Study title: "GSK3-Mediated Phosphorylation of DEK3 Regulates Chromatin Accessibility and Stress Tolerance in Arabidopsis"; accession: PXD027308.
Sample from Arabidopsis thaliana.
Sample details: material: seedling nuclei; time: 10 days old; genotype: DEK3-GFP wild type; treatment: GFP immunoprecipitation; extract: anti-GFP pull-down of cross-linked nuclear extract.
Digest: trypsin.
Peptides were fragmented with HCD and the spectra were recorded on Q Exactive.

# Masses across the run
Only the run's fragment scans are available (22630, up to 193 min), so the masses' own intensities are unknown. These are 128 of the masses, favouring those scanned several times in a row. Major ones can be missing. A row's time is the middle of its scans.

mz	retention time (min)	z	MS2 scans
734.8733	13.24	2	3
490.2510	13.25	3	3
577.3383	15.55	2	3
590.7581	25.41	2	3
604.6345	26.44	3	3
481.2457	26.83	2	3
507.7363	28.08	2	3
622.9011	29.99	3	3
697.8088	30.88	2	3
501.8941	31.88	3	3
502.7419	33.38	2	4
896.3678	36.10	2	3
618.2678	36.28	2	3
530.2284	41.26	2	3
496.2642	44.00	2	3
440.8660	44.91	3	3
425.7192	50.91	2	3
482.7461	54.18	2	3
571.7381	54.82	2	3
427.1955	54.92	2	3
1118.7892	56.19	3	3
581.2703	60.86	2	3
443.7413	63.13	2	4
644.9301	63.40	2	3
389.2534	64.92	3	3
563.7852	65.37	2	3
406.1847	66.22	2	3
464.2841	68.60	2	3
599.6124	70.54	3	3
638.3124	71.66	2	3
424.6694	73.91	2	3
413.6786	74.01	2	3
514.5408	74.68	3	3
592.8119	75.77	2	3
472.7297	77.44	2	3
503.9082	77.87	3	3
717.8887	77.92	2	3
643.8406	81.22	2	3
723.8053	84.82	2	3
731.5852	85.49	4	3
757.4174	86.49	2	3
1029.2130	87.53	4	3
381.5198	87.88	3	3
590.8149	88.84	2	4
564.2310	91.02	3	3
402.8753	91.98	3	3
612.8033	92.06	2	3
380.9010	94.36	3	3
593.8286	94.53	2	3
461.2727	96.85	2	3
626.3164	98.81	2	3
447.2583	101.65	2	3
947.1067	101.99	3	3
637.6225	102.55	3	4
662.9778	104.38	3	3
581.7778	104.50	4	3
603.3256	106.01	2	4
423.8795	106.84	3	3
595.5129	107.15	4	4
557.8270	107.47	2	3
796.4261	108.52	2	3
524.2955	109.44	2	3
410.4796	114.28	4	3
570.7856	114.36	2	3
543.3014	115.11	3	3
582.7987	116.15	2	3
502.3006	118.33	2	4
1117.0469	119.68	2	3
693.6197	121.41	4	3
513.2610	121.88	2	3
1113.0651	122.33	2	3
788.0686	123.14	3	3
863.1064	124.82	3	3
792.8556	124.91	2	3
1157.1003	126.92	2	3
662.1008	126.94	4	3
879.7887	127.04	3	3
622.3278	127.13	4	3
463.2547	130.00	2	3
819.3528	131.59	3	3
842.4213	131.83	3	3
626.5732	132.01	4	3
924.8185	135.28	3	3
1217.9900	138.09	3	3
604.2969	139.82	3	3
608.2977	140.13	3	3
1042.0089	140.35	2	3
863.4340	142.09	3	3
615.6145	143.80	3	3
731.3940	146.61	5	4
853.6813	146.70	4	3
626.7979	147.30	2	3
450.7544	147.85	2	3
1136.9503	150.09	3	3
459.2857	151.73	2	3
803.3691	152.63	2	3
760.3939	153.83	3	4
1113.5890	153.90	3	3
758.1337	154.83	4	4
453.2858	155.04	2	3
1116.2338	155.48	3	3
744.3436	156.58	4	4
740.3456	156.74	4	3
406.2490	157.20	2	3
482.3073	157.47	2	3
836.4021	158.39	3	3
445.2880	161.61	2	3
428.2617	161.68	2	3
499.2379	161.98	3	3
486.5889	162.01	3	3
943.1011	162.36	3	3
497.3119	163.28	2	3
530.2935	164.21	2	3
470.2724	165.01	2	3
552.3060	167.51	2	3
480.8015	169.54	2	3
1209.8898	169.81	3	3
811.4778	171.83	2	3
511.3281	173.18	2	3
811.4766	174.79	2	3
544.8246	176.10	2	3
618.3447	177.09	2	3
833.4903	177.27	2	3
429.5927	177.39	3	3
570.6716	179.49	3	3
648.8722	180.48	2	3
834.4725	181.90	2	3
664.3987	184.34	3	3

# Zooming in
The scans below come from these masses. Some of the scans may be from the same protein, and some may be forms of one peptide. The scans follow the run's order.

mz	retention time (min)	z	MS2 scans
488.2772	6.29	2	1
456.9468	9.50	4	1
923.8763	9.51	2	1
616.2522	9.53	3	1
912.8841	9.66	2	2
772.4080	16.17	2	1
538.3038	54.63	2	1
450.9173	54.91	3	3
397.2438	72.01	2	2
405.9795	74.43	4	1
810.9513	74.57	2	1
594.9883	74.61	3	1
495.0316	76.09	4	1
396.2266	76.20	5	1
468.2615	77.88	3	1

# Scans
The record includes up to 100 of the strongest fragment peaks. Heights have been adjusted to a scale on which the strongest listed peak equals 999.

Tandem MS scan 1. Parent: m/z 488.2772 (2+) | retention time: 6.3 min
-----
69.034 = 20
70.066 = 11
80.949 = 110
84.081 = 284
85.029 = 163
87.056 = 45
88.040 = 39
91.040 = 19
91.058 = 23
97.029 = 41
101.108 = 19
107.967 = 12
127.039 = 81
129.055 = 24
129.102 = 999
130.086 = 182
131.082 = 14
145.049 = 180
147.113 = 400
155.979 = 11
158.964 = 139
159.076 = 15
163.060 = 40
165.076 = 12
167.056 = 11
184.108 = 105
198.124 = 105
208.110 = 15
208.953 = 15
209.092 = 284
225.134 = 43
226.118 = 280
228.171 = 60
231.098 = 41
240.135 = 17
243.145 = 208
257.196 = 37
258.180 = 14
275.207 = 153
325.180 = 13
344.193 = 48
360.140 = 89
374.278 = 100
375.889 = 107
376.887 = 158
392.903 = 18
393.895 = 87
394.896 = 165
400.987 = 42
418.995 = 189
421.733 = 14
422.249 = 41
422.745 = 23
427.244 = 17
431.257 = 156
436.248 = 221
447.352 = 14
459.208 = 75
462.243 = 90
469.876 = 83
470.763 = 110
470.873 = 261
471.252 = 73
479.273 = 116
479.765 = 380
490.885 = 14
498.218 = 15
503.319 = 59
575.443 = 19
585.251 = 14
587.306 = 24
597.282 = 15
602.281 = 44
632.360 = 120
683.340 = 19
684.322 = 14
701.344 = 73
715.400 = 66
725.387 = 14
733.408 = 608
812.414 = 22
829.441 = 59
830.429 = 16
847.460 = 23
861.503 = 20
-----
Best hit: NKTEEVKK (near certain, 99%)
Identified fragments: 147.11 is y1, 275.21 is y2, 374.28 is y3, 503.32 is y4, 632.36 is y5, 733.41 is y6, 861.50 is y7, 431.26 is y7 2+, 243.15 is b2, 344.19 is b3, 602.28 is b5, 701.34 is b6, 829.44 is b7, 129.10 is y1-H2O, 130.09 is y1-NH3, 257.20 is y2-H2O, 258.18 is y2-NH3, 715.40 is y6-H2O, 422.25 is y7-H2O 2+, 422.75 is y7-NH3 2+, 225.13 is b2-H2O, 226.12 is b2-NH3, 585.25 is b5-NH3, 683.34 is b6-H2O, 684.32 is b6-NH3, 812.41 is b7-NH3, 87.06 is a1, 479.27 is parent-H2O 2+, 479.77 is parent-NH3 2+, 228.17 is int VK, 231.10 is int TE, 360.14 is int TEE, 459.21 is int TEEV, 84.08 is immonium K-NH3, 101.11 is immonium K

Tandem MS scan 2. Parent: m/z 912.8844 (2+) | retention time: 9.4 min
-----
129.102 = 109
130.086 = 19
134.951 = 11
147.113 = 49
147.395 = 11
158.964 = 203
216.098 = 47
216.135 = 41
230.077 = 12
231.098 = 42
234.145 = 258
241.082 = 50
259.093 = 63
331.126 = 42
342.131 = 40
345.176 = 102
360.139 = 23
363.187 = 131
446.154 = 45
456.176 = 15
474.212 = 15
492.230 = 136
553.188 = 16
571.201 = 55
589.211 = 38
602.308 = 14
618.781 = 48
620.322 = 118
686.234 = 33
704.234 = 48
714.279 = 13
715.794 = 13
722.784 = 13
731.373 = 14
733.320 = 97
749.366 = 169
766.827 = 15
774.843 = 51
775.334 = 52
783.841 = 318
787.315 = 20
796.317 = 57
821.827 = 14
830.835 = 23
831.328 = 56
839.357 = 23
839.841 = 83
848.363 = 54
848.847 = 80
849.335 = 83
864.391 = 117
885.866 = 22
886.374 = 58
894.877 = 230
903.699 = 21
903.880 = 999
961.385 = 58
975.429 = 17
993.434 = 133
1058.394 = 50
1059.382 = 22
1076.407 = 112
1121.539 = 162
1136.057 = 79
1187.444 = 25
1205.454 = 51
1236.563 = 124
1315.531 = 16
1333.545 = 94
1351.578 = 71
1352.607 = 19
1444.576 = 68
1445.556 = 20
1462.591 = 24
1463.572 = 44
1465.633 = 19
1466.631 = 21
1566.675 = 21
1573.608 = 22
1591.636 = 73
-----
Best hit: EETNDDKEDEKEESK (near certain, 99%)
Identified fragments: 147.11 is y1, 234.15 is y2, 363.19 is y3, 492.23 is y4, 620.32 is y5, 749.37 is y6, 864.39 is y7, 993.43 is y8, 1121.54 is y9, 1236.56 is y10, 618.78 is y10 2+, 1351.58 is y11, 1465.63 is y12, 733.32 is y12 2+, 1566.68 is y13, 783.84 is y13 2+, 848.36 is y14 2+, 259.09 is b2, 360.14 is b3, 589.21 is b5, 704.23 is b6, 961.39 is b8, 1076.41 is b9, 1205.45 is b10, 1333.55 is b11, 1462.59 is b12, 1591.64 is b13, 796.32 is b13 2+, 839.84 is b14 2+, 129.10 is y1-H2O, 130.09 is y1-NH3, 216.14 is y2-H2O, 345.18 is y3-H2O, 474.21 is y4-H2O, 602.31 is y5-H2O, 975.43 is y8-H2O, 774.84 is y13-H2O 2+, 775.33 is y13-NH3 2+, 839.36 is y14-H2O 2+, 241.08 is b2-H2O, 342.13 is b3-H2O, 456.18 is b4-H2O, 571.20 is b5-H2O, 686.23 is b6-H2O, 1058.39 is b9-H2O, 1059.38 is b9-NH3, 1187.44 is b10-H2O, 1315.53 is b11-H2O, 1444.58 is b12-H2O, 1445.56 is b12-NH3, 722.78 is b12-H2O 2+, 1573.61 is b13-H2O, 787.32 is b13-H2O 2+, 830.84 is b14-H2O 2+, 831.33 is b14-NH3 2+, 231.10 is a2, 903.88 is parent-H2O 2+, 216.10 is int TN, 230.08 is int ND, 331.13 is int TND, 446.15 is int TNDD, 1466.63 is y12 M+1

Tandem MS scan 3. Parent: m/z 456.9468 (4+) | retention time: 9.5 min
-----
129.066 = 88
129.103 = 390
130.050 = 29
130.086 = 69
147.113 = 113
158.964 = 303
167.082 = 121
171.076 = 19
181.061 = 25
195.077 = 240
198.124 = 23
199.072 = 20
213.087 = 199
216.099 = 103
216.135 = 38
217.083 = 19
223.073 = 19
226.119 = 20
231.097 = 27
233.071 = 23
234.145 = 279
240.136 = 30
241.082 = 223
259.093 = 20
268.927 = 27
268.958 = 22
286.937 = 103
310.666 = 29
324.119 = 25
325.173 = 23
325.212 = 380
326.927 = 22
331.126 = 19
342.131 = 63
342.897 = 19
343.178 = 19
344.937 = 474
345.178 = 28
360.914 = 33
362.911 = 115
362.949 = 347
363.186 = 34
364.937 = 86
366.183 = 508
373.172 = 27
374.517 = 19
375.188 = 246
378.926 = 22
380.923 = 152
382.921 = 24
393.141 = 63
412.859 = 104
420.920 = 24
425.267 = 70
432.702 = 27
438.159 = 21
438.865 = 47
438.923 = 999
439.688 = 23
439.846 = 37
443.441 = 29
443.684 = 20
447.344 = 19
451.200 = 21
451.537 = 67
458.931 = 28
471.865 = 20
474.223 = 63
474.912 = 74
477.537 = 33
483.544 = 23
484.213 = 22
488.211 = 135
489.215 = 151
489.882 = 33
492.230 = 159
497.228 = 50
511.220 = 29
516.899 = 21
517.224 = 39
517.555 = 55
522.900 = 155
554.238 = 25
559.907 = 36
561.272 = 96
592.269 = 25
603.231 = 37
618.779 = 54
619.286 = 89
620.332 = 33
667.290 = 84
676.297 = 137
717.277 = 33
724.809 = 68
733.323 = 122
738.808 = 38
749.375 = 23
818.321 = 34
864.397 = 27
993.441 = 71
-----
Same neutral mass as scan 2, in a different charge state and at about the same time. Recurring here: that scan's y3, y4, y5, y6, y7, y8, y10 2+ and y12 2+.
Best hit: EETNDDKEDEKEESK (near certain, 99%)
Identified fragments: 147.11 is y1, 234.15 is y2, 363.19 is y3, 492.23 is y4, 620.33 is y5, 310.67 is y5 2+, 749.38 is y6, 375.19 is y6 2+, 864.40 is y7, 432.70 is y7 2+, 993.44 is y8, 497.23 is y8 2+, 561.27 is y9 2+, 374.52 is y9 3+, 618.78 is y10 2+, 412.86 is y10 3+, 676.30 is y11 2+, 451.20 is y11 3+, 733.32 is y12 2+, 489.22 is y12 3+, 522.90 is y13 3+, 259.09 is b2, 603.23 is b10 2+, 129.10 is y1-H2O, 130.09 is y1-NH3, 216.14 is y2-H2O, 345.18 is y3-H2O, 474.22 is y4-H2O, 366.18 is y6-H2O 2+, 488.21 is y8-H2O 2+, 667.29 is y11-H2O 2+, 724.81 is y12-NH3 2+, 241.08 is b2-H2O, 342.13 is b3-H2O, 231.10 is a2, 331.13 is int TND, 373.17 is int DKE

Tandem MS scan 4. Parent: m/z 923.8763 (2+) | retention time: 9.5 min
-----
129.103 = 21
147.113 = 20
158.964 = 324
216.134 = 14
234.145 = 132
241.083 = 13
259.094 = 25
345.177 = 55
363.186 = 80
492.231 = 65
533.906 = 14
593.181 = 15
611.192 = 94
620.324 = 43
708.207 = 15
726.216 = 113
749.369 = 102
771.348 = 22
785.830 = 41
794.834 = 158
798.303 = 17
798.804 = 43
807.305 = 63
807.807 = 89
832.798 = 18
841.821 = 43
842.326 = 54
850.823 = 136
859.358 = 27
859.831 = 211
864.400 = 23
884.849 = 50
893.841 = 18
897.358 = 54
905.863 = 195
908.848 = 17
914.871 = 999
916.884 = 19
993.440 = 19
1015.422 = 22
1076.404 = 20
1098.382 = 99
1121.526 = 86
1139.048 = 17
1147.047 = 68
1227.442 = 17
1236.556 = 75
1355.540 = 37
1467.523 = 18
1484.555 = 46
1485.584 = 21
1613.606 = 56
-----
Relative to scan 3, the neutral mass is about 21.98 Da heavier. Shared peaks include that scan's y1, y2, y3, y4, y5, y6, y7 and y8.
Best hit: EETNDDKEDEKEESK with a sodium ion in place of a proton (+21.982 Da) (unlocalised) (very likely, 90%)
Identified fragments: 147.11 is y1, 234.15 is y2, 363.19 is y3, 492.23 is y4, 620.32 is y5, 749.37 is y6, 864.40 is y7, 993.44 is y8, 1121.53 is y9, 1236.56 is y10, 794.83 is y13 2+, 859.36 is y14 2+, 259.09 is b2, 611.19 is b5, 726.22 is b6, 1098.38 is b9, 1227.44 is b10, 1355.54 is b11, 1484.56 is b12, 1613.61 is b13, 807.31 is b13 2+, 850.82 is b14 2+, 129.10 is y1-H2O, 216.13 is y2-H2O, 345.18 is y3-H2O, 785.83 is y13-H2O 2+, 241.08 is b2-H2O, 593.18 is b5-H2O, 708.21 is b6-H2O, 1467.52 is b12-NH3, 798.30 is b13-H2O 2+, 798.80 is b13-NH3 2+, 841.82 is b14-H2O 2+, 914.87 is parent-H2O 2+, 807.81 is b13 2+ M+1, 842.33 is b14-H2O 2+ M+1

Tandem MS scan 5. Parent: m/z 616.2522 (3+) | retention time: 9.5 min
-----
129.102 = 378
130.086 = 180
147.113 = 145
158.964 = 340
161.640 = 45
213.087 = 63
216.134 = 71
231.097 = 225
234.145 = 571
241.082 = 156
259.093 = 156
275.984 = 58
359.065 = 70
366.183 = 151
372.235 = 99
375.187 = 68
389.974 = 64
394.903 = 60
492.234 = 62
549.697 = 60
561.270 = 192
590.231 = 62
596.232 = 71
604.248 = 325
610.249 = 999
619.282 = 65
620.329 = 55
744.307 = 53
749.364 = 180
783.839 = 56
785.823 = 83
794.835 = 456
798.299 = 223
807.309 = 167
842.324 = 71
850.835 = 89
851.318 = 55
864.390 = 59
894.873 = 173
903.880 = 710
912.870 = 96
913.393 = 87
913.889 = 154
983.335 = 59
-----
Same neutral mass as scan 4, in a different charge state and at about the same time. Recurring here: that scan's b14 2+, y1, y2, y4, y5, y6, y7 and y13 2+.
Best hit: EETNDDKEDEKEESK with a sodium ion in place of a proton (+21.982 Da) (unlocalised) (very likely, 90%)
Identified fragments: 147.11 is y1, 234.15 is y2, 492.23 is y4, 620.33 is y5, 749.36 is y6, 375.19 is y6 2+, 864.39 is y7, 561.27 is y9 2+, 744.31 is y12 2+, 794.84 is y13 2+, 259.09 is b2, 549.70 is b9 2+, 807.31 is b13 2+, 850.84 is b14 2+, 129.10 is y1-H2O, 130.09 is y1-NH3, 216.13 is y2-H2O, 366.18 is y6-H2O 2+, 785.82 is y13-H2O 2+, 241.08 is b2-H2O, 798.30 is b13-H2O 2+, 231.10 is a2, 610.25 is parent-H2O 3+

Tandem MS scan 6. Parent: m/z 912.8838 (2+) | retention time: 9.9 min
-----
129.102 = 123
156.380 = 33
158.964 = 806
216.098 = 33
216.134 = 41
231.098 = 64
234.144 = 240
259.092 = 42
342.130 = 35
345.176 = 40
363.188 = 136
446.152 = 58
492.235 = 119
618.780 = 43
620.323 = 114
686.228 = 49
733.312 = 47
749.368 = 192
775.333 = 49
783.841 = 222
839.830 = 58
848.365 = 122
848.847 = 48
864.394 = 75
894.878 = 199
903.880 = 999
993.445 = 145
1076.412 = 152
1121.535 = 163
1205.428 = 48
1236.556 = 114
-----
Same precursor as scan 2. The peaks in common include scan 2's y7, y8, y9, y10, y10 2+, y12 2+, y13 2+ and y14 2+.
Best hit: EETNDDKEDEKEESK (near certain, 99%)
Identified fragments: 234.14 is y2, 363.19 is y3, 492.24 is y4, 620.32 is y5, 749.37 is y6, 864.39 is y7, 993.45 is y8, 1121.54 is y9, 1236.56 is y10, 618.78 is y10 2+, 733.31 is y12 2+, 783.84 is y13 2+, 848.37 is y14 2+, 259.09 is b2, 1076.41 is b9, 1205.43 is b10, 839.83 is b14 2+, 129.10 is y1-H2O, 216.13 is y2-H2O, 345.18 is y3-H2O, 775.33 is y13-NH3 2+, 342.13 is b3-H2O, 686.23 is b6-H2O, 231.10 is a2, 903.88 is parent-H2O 2+, 216.10 is int TN, 446.15 is int TNDD

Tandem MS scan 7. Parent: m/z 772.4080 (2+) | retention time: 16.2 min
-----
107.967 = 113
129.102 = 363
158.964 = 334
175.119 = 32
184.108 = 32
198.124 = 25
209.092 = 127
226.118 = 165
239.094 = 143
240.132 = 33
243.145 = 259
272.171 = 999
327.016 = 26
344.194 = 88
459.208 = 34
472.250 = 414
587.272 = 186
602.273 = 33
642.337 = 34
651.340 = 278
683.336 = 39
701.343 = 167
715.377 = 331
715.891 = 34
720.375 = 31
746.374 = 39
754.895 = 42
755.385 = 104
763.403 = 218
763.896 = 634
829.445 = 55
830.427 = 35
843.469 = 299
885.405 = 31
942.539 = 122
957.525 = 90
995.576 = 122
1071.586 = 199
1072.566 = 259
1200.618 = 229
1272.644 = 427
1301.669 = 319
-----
Against scan 1, this peptide measures about 568.26 Da heavier. Recurring here: scan 1's b2, b3, b5, b6 and b7. Shifted by that mass: that scan's y1 to 715.38 (y6 here), y2 to 843.47 (y7 here), y3 to 942.54 (y8 here), y4 to 1071.59 (y9 here), y5 to 1200.62 (y10 here).
Best hit: NKTEEVKKDAEPR (near certain, 98%)
Identified fragments: 175.12 is y1, 272.17 is y2, 472.25 is y4, 587.27 is y5, 715.38 is y6, 843.47 is y7, 942.54 is y8, 1071.59 is y9, 1200.62 is y10, 1301.67 is y11, 651.34 is y11 2+, 243.15 is b2, 344.19 is b3, 602.27 is b5, 701.34 is b6, 829.45 is b7, 957.53 is b8, 1072.57 is b9, 1272.64 is b11, 642.34 is y11-H2O 2+, 226.12 is b2-NH3, 683.34 is b6-H2O, 763.40 is parent-H2O 2+, 763.90 is parent-NH3 2+, 459.21 is int TEEV

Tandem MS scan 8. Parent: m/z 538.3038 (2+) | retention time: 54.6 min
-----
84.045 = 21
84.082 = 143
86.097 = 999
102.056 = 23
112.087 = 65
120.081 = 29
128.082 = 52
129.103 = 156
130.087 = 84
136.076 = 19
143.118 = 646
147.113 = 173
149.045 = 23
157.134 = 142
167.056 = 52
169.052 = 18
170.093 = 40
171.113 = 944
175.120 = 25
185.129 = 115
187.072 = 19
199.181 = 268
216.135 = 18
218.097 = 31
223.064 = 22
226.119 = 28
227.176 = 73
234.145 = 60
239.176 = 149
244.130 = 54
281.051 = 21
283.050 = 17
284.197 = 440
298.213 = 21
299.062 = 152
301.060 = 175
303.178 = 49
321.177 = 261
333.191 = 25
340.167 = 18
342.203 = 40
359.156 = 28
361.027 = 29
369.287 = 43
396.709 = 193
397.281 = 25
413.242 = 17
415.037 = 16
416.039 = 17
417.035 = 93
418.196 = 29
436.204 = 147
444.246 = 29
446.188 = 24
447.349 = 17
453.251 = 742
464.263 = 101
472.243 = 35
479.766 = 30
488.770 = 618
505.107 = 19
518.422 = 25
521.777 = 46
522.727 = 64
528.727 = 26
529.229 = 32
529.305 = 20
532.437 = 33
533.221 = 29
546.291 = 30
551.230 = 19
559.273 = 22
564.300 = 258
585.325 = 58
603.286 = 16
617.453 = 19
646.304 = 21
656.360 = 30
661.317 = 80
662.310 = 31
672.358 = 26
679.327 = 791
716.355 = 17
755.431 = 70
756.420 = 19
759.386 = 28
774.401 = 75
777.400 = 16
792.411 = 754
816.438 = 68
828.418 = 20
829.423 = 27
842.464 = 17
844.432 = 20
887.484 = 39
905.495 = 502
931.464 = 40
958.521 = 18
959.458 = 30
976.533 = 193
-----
Best hit: VALIDKDSSK (near certain, 99%)
Identified fragments: 147.11 is y1, 234.15 is y2, 321.18 is y3, 436.20 is y4, 564.30 is y5, 679.33 is y6, 340.17 is y6 2+, 792.41 is y7, 396.71 is y7 2+, 905.50 is y8, 453.25 is y8 2+, 976.53 is y9, 488.77 is y9 2+, 171.11 is b2, 284.20 is b3, 397.28 is b4, 755.43 is b7, 842.46 is b8, 129.10 is y1-H2O, 130.09 is y1-NH3, 216.14 is y2-H2O, 418.20 is y4-H2O, 546.29 is y5-H2O, 661.32 is y6-H2O, 774.40 is y7-H2O, 887.48 is y8-H2O, 444.25 is y8-H2O 2+, 958.52 is y9-H2O, 479.77 is y9-H2O 2+, 143.12 is a2, 369.29 is a4, 157.13 is int AL-CO, 185.13 is int AL, 199.18 is int LI-CO, 227.18 is int LI, 244.13 is int DK, 298.21 is int ALI, 342.20 is int LID, 359.16 is int DKD, 413.24 is int ALID, 446.19 is int DKDS, 472.24 is int IDKD, 84.08 is immonium K-NH3, 86.10 is immonium L/I

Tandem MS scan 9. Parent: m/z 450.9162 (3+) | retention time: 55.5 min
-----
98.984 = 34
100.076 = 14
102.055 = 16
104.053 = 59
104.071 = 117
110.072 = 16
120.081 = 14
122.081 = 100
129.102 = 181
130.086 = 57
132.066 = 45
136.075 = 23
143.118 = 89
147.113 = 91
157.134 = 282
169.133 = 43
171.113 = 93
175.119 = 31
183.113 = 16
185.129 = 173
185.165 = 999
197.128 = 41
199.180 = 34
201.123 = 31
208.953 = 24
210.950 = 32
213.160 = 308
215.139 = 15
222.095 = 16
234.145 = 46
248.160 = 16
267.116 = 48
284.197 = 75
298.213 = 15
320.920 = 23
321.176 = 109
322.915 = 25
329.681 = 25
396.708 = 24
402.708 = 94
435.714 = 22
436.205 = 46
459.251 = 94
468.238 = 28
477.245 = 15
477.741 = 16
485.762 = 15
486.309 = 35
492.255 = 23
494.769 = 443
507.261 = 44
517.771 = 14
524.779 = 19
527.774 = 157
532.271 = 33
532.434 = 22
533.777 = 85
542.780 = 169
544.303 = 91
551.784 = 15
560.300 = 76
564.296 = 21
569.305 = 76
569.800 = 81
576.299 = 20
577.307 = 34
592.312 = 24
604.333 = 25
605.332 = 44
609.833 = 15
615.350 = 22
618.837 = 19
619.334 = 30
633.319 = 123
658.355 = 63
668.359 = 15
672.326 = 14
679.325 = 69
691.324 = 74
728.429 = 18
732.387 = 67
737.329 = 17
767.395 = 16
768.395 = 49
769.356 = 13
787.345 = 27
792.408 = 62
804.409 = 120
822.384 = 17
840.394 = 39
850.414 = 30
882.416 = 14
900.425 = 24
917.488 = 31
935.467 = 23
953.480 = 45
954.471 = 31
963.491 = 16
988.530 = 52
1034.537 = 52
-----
Best hit: no confident match

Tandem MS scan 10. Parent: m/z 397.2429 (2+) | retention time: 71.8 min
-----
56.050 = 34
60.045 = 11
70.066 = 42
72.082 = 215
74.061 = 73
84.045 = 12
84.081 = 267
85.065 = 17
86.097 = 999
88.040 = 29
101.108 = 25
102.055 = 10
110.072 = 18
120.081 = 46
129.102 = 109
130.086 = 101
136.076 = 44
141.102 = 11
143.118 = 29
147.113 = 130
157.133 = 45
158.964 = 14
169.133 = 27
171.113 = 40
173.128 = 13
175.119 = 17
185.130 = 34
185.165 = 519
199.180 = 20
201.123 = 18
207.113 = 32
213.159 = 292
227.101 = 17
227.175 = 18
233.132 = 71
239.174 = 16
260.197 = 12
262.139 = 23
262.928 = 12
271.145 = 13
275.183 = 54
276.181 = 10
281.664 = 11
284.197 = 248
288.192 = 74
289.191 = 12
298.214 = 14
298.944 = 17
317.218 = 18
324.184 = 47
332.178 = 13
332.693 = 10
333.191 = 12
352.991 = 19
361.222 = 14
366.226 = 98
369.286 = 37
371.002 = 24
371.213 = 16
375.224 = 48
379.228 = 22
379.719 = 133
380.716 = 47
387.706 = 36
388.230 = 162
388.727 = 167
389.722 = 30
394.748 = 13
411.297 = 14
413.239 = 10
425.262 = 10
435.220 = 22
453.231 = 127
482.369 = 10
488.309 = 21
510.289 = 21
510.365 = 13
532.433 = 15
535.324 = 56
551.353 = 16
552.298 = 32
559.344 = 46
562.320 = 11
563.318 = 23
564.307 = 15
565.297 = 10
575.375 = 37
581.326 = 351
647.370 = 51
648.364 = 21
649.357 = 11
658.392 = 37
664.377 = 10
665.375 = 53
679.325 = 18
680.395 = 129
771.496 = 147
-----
Best hit: LVALIDK + a sodium ion in place of a proton (+21.982 Da) (site open) (very likely, 90%)
Identified fragments: 147.11 is y1, 510.29 is y4, 581.33 is y5, 680.40 is y6, 213.16 is b2, 284.20 is b3, 510.37 is b5, 647.37 is b6, 129.10 is y1-H2O, 130.09 is y1-NH3, 563.32 is y5-H2O, 185.17 is a2, 482.37 is a5, 388.73 is parent-NH3 2+, 143.12 is int VA-CO, 157.13 is int AL-CO, 171.11 is int VA, 185.13 is int AL, 199.18 is int LI-CO, 227.18 is int LI, 298.21 is int ALI, 435.22 is int ALID[Cation:Na], 72.08 is immonium V, 84.08 is immonium K-NH3, 86.10 is immonium L/I, 101.11 is immonium K

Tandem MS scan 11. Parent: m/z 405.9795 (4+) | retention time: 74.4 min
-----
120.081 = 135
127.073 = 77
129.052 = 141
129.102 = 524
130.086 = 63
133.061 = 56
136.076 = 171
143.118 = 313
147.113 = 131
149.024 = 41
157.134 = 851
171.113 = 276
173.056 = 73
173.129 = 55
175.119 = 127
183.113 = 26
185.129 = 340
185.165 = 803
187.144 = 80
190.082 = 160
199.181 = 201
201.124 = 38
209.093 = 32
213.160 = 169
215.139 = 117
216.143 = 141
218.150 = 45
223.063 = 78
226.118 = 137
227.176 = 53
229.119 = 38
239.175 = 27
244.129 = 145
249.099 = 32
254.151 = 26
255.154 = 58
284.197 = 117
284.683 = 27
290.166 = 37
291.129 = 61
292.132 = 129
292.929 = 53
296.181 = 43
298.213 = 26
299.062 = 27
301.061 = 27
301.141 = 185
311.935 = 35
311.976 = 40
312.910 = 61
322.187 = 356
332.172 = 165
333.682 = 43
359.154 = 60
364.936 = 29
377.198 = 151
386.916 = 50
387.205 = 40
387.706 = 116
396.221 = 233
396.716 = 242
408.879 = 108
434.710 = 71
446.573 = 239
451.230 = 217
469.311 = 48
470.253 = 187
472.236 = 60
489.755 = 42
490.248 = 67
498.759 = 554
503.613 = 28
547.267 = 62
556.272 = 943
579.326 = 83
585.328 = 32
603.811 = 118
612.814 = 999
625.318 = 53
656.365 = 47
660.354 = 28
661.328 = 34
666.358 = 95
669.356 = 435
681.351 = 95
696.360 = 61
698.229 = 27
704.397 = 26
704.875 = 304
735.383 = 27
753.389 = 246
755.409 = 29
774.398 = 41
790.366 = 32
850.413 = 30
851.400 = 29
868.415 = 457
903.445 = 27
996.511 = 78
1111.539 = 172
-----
Best hit: LVALIDKDSSKEFR (near certain, 99%)
Identified fragments: 175.12 is y1, 322.19 is y2, 451.23 is y3, 226.12 is y3 2+, 579.33 is y4, 290.17 is y4 2+, 666.36 is y5, 333.68 is y5 2+, 753.39 is y6, 377.20 is y6 2+, 868.42 is y7, 434.71 is y7 2+, 996.51 is y8, 498.76 is y8 2+, 1111.54 is y9, 556.27 is y9 2+, 612.81 is y10 2+, 408.88 is y10 3+, 669.36 is y11 2+, 446.57 is y11 3+, 704.88 is y12 2+, 470.25 is y12 3+, 213.16 is b2, 284.20 is b3, 735.38 is y6-H2O, 850.41 is y7-H2O, 489.76 is y8-H2O 2+, 490.25 is y8-NH3 2+, 547.27 is y9-H2O 2+, 603.81 is y10-H2O 2+, 660.35 is y11-H2O 2+, 696.36 is y12-NH3 2+, 185.17 is a2, 143.12 is int VA-CO, 157.13 is int AL-CO, 171.11 is int VA, 185.13 is int AL, 199.18 is int LI-CO, 201.12 is int ID-CO, 227.18 is int LI, 229.12 is int ID, 244.13 is int DK, 298.21 is int ALI, 359.15 is int DKD, 120.08 is immonium F

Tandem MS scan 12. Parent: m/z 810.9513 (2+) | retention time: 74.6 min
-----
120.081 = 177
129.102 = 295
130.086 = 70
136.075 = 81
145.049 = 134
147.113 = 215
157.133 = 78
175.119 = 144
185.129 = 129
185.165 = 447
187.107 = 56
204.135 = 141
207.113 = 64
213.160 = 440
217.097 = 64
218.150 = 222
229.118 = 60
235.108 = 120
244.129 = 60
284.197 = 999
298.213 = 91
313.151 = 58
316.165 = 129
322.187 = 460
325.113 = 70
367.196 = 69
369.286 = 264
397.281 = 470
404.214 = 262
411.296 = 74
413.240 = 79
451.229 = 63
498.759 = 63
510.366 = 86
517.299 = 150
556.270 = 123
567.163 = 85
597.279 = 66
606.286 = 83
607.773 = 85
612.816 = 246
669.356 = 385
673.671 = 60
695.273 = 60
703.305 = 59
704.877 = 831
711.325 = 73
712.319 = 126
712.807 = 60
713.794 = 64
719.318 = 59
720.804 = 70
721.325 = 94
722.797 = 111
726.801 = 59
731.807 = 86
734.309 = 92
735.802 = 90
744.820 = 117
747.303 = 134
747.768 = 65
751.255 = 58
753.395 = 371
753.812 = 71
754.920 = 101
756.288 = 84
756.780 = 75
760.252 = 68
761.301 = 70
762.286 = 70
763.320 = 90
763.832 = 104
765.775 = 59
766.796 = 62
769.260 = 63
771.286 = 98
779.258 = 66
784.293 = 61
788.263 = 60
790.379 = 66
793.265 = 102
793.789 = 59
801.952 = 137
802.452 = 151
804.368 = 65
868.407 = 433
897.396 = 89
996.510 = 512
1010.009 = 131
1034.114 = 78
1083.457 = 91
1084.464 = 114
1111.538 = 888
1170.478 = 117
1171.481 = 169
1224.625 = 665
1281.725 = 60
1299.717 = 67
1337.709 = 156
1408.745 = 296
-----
Same neutral mass as scan 11, in a different charge state and at about the same time. Shared peaks include scan 11's y7, y8, y8 2+, y9, y9 2+, y10 2+, y11 2+ and y12 2+.
Best hit: LVALIDKDSSKEFR (near certain, 99%)
Identified fragments: 175.12 is y1, 322.19 is y2, 451.23 is y3, 753.40 is y6, 868.41 is y7, 996.51 is y8, 498.76 is y8 2+, 1111.54 is y9, 556.27 is y9 2+, 1224.63 is y10, 612.82 is y10 2+, 1337.71 is y11, 669.36 is y11 2+, 1408.75 is y12, 704.88 is y12 2+, 213.16 is b2, 284.20 is b3, 397.28 is b4, 510.37 is b5, 1299.72 is b12, 185.17 is a2, 369.29 is a4, 801.95 is parent-H2O 2+, 157.13 is int AL-CO, 185.13 is int AL, 229.12 is int ID, 244.13 is int DK, 298.21 is int ALI, 413.24 is int ALID, 120.08 is immonium F, 802.45 is parent-H2O 2+ M+1

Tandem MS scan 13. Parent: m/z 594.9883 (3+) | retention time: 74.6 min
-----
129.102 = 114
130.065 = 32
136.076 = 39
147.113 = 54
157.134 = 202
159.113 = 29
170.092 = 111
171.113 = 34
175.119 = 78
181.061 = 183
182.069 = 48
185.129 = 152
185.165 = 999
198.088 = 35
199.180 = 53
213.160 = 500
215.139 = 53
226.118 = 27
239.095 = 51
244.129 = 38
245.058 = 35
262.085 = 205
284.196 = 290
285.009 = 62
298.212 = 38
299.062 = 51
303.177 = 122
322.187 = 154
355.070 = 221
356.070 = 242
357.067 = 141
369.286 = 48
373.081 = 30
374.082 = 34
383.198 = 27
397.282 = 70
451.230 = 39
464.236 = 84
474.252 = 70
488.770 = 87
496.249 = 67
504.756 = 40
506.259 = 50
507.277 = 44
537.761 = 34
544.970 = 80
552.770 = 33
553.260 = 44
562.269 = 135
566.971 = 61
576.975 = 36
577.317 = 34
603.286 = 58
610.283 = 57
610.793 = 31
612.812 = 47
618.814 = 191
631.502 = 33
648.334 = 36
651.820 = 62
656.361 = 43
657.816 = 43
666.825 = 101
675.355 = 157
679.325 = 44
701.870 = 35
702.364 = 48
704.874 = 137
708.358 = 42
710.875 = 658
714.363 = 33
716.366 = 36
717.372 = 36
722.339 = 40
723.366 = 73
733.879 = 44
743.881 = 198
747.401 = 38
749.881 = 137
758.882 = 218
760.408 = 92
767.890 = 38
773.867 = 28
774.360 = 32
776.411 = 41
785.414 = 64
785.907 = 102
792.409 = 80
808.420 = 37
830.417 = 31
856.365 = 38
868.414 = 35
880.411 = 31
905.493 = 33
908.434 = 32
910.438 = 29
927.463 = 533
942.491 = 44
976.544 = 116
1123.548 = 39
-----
Compared with scan 11, the neutral mass is about 162.05 Da heavier. Recurring here: that scan's b2, b3, y1, y2, y3, y3 2+ and y7. Shifted by that mass, divided by the ion's charge: scan 11's y12 2+ to 785.91.
Best hit: LVALIDK[Hex]DSSKEFR (toss-up, 50%) / LVALIDKDSSK[Hex]EFR (long shot, 30%)
Identified fragments (first sequence): 175.12 is y1, 322.19 is y2, 451.23 is y3, 226.12 is y3 2+, 868.41 is y7, 785.91 is y12 2+, 213.16 is b2, 284.20 is b3, 397.28 is b4, 507.28 is b8-NH3 2+, 185.17 is a2, 369.29 is a4, 298.21 is int ALI

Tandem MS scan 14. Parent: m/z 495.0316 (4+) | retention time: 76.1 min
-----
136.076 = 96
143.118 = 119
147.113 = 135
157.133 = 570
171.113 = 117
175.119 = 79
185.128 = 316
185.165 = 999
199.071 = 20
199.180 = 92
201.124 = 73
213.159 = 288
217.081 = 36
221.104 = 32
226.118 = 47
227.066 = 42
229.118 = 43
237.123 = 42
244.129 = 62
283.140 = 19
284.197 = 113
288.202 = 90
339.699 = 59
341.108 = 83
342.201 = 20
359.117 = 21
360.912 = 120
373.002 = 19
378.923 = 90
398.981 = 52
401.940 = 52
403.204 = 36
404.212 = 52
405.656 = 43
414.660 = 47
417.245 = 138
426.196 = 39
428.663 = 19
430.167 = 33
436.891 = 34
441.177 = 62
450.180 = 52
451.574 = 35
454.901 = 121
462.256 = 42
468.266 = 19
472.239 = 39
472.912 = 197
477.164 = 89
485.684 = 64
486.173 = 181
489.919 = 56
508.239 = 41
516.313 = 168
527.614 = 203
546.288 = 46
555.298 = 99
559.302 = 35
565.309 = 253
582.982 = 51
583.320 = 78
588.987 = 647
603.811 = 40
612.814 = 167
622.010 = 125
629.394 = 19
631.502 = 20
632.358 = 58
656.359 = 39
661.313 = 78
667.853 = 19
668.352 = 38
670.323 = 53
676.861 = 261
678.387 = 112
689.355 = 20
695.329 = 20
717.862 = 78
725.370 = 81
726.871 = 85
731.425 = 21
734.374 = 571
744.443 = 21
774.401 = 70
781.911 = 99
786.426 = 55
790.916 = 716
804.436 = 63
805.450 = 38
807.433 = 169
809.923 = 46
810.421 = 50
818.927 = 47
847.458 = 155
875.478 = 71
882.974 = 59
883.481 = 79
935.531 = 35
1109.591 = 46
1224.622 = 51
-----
Against scan 11, the neutral mass is about 356.21 Da heavier. Recurring here: that scan's b2 and b3. Moved by the same mass, divided by the ion's charge: that scan's y2 to 678.39 (y5 here), y3 to 807.43 (y6 here), y4 to 935.53 (y7 here), y4 2+ to 468.27 (y7 2+ here), y6 to 1109.59 (y9 here).
Best hit: LVALIDKDSSKEFRVEK (near certain, 99%)
Identified fragments: 147.11 is y1, 678.39 is y5, 339.70 is y5 2+, 807.43 is y6, 935.53 is y7, 468.27 is y7 2+, 1109.59 is y9, 555.30 is y9 2+, 1224.62 is y10, 612.81 is y10 2+, 676.86 is y11 2+, 451.57 is y11 3+, 734.37 is y12 2+, 489.92 is y12 3+, 790.92 is y13 2+, 527.61 is y13 3+, 847.46 is y14 2+, 565.31 is y14 3+, 882.97 is y15 2+, 588.99 is y15 3+, 622.01 is y16 3+, 213.16 is b2, 284.20 is b3, 603.81 is y10-H2O 2+, 667.85 is y11-H2O 2+, 668.35 is y11-NH3 2+, 725.37 is y12-H2O 2+, 781.91 is y13-H2O 2+, 185.17 is a2, 143.12 is int VA-CO, 157.13 is int AL-CO, 171.11 is int VA, 185.13 is int AL, 201.12 is int ID-CO, 229.12 is int ID, 244.13 is int DK, 342.20 is int LID, 472.24 is int IDKD, 883.48 is y15 2+ M+1

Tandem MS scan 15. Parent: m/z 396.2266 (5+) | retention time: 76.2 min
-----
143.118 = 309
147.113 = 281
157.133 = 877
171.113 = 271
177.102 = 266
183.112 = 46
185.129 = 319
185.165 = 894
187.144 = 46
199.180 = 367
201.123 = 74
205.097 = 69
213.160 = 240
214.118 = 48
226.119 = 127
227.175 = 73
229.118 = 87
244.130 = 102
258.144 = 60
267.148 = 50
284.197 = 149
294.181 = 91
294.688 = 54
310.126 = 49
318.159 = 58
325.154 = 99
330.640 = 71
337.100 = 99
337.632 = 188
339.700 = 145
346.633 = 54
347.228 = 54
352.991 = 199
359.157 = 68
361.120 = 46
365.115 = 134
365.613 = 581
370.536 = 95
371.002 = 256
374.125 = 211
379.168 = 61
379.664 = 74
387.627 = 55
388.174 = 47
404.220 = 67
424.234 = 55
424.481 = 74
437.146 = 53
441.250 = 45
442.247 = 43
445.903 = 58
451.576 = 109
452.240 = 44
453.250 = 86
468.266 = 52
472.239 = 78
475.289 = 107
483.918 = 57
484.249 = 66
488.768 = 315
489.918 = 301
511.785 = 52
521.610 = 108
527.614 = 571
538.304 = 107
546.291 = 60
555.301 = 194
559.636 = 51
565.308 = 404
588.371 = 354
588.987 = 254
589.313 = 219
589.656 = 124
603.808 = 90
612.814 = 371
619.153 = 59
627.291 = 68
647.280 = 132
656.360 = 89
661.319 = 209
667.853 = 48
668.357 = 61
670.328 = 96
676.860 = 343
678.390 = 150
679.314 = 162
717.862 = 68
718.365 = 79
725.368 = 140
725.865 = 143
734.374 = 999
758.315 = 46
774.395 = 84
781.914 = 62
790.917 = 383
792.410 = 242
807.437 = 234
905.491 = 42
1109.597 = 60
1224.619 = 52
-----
Same neutral mass as scan 14, in a different charge state and at about the same time. Recurring here: scan 14's y11 2+, y11 3+, y12 2+, y12 3+, y13 2+, y13 3+, y14 3+ and y15 3+.
Best hit: LVALIDKDSSKEFRVEK (near certain, 99%)
Identified fragments: 147.11 is y1, 678.39 is y5, 339.70 is y5 2+, 807.44 is y6, 404.22 is y6 2+, 468.27 is y7 2+, 511.79 is y8 2+, 1109.60 is y9, 555.30 is y9 2+, 370.54 is y9 3+, 1224.62 is y10, 612.81 is y10 2+, 676.86 is y11 2+, 451.58 is y11 3+, 734.37 is y12 2+, 489.92 is y12 3+, 790.92 is y13 2+, 527.61 is y13 3+, 565.31 is y14 3+, 588.99 is y15 3+, 213.16 is b2, 284.20 is b3, 258.14 is y2-H2O, 546.29 is y9-H2O 2+, 603.81 is y10-H2O 2+, 667.85 is y11-H2O 2+, 725.37 is y12-H2O 2+, 725.87 is y12-NH3 2+, 781.91 is y13-H2O 2+, 185.17 is a2, 143.12 is int VA-CO, 157.13 is int AL-CO, 171.11 is int VA, 185.13 is int AL, 199.18 is int LI-CO, 201.12 is int ID-CO, 227.18 is int LI, 229.12 is int ID, 244.13 is int DK, 359.16 is int DKD, 472.24 is int IDKD, 668.36 is y11-H2O 2+ M+1

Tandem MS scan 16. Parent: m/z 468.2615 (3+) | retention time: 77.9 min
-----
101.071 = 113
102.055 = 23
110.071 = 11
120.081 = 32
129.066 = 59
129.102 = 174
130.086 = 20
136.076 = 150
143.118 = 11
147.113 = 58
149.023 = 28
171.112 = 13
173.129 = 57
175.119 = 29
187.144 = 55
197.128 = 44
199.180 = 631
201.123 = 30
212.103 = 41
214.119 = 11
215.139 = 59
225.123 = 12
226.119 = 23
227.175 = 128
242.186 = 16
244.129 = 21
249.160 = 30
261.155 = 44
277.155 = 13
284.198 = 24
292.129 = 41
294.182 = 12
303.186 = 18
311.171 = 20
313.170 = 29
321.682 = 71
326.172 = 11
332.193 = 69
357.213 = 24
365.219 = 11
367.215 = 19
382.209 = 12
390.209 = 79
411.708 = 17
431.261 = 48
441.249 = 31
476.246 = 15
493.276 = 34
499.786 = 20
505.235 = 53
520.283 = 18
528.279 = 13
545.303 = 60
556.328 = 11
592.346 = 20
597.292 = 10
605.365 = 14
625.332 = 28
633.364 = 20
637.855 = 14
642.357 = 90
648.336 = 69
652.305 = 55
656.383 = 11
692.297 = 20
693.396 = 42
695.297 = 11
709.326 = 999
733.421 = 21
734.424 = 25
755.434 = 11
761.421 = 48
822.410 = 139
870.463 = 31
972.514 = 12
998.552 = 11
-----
Best hit: GAYLKDIPNVANK (near certain, 99%)
Identified fragments: 147.11 is y1, 261.16 is y2, 332.19 is y3, 431.26 is y4, 545.30 is y5, 642.36 is y6, 321.68 is y6 2+, 755.43 is y7, 870.46 is y8, 499.79 is y9 2+, 556.33 is y10 2+, 637.86 is y11 2+, 129.07 is b2, 292.13 is b3, 648.34 is b6, 761.42 is b7, 972.51 is b9, 129.10 is y1-H2O, 130.09 is y1-NH3, 244.13 is y2-NH3, 528.28 is y5-NH3, 625.33 is y6-NH3, 313.17 is y6-NH3 2+, 101.07 is a2, 733.42 is a7, 311.17 is int PNV, 326.17 is int DIP, 357.21 is int LKD, 382.21 is int PNVA, 136.08 is immonium Y

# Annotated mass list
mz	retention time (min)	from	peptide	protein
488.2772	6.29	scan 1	NKTEEVKK	DEK3
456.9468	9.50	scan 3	EETNDDKEDEKEESK	DEK3
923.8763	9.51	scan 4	EETNDDKEDEKEESK, carrying a sodium ion in place of a proton (+21.982 Da) at an undetermined site	DEK3
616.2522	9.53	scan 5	EETNDDKEDEKEESK plus a sodium ion in place of a proton (+21.982 Da), site not determined	DEK3
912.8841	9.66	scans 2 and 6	EETNDDKEDEKEESK	DEK3
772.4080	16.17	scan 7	NKTEEVKKDAEPR	DEK3
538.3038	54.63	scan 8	VALIDKDSSK	DEK3
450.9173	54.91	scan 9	no label	-
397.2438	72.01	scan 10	LVALIDK, carrying a sodium ion in place of a proton (+21.982 Da) at an undetermined site	DEK3
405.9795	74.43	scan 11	LVALIDKDSSKEFR	DEK3
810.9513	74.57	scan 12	LVALIDKDSSKEFR	DEK3
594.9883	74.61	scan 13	LVALIDK[Hex]DSSKEFR (site uncertain)	DEK3
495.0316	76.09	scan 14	LVALIDKDSSKEFRVEK	DEK3
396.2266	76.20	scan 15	LVALIDKDSSKEFRVEK	DEK3
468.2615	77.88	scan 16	GAYLKDIPNVANK	DEK3

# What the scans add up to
- Scans 1, 2, 3, 4, 5, 6, 7, 8, 10, 11, 12, 13, 14, 15 and 16: 8 peptides of DEK domain-containing chromatin-associated protein 3 (DEK3, Q9SUA1). These scans cover residues 267-281, 300-312, 329-345 and 348-360 of its 763 residues.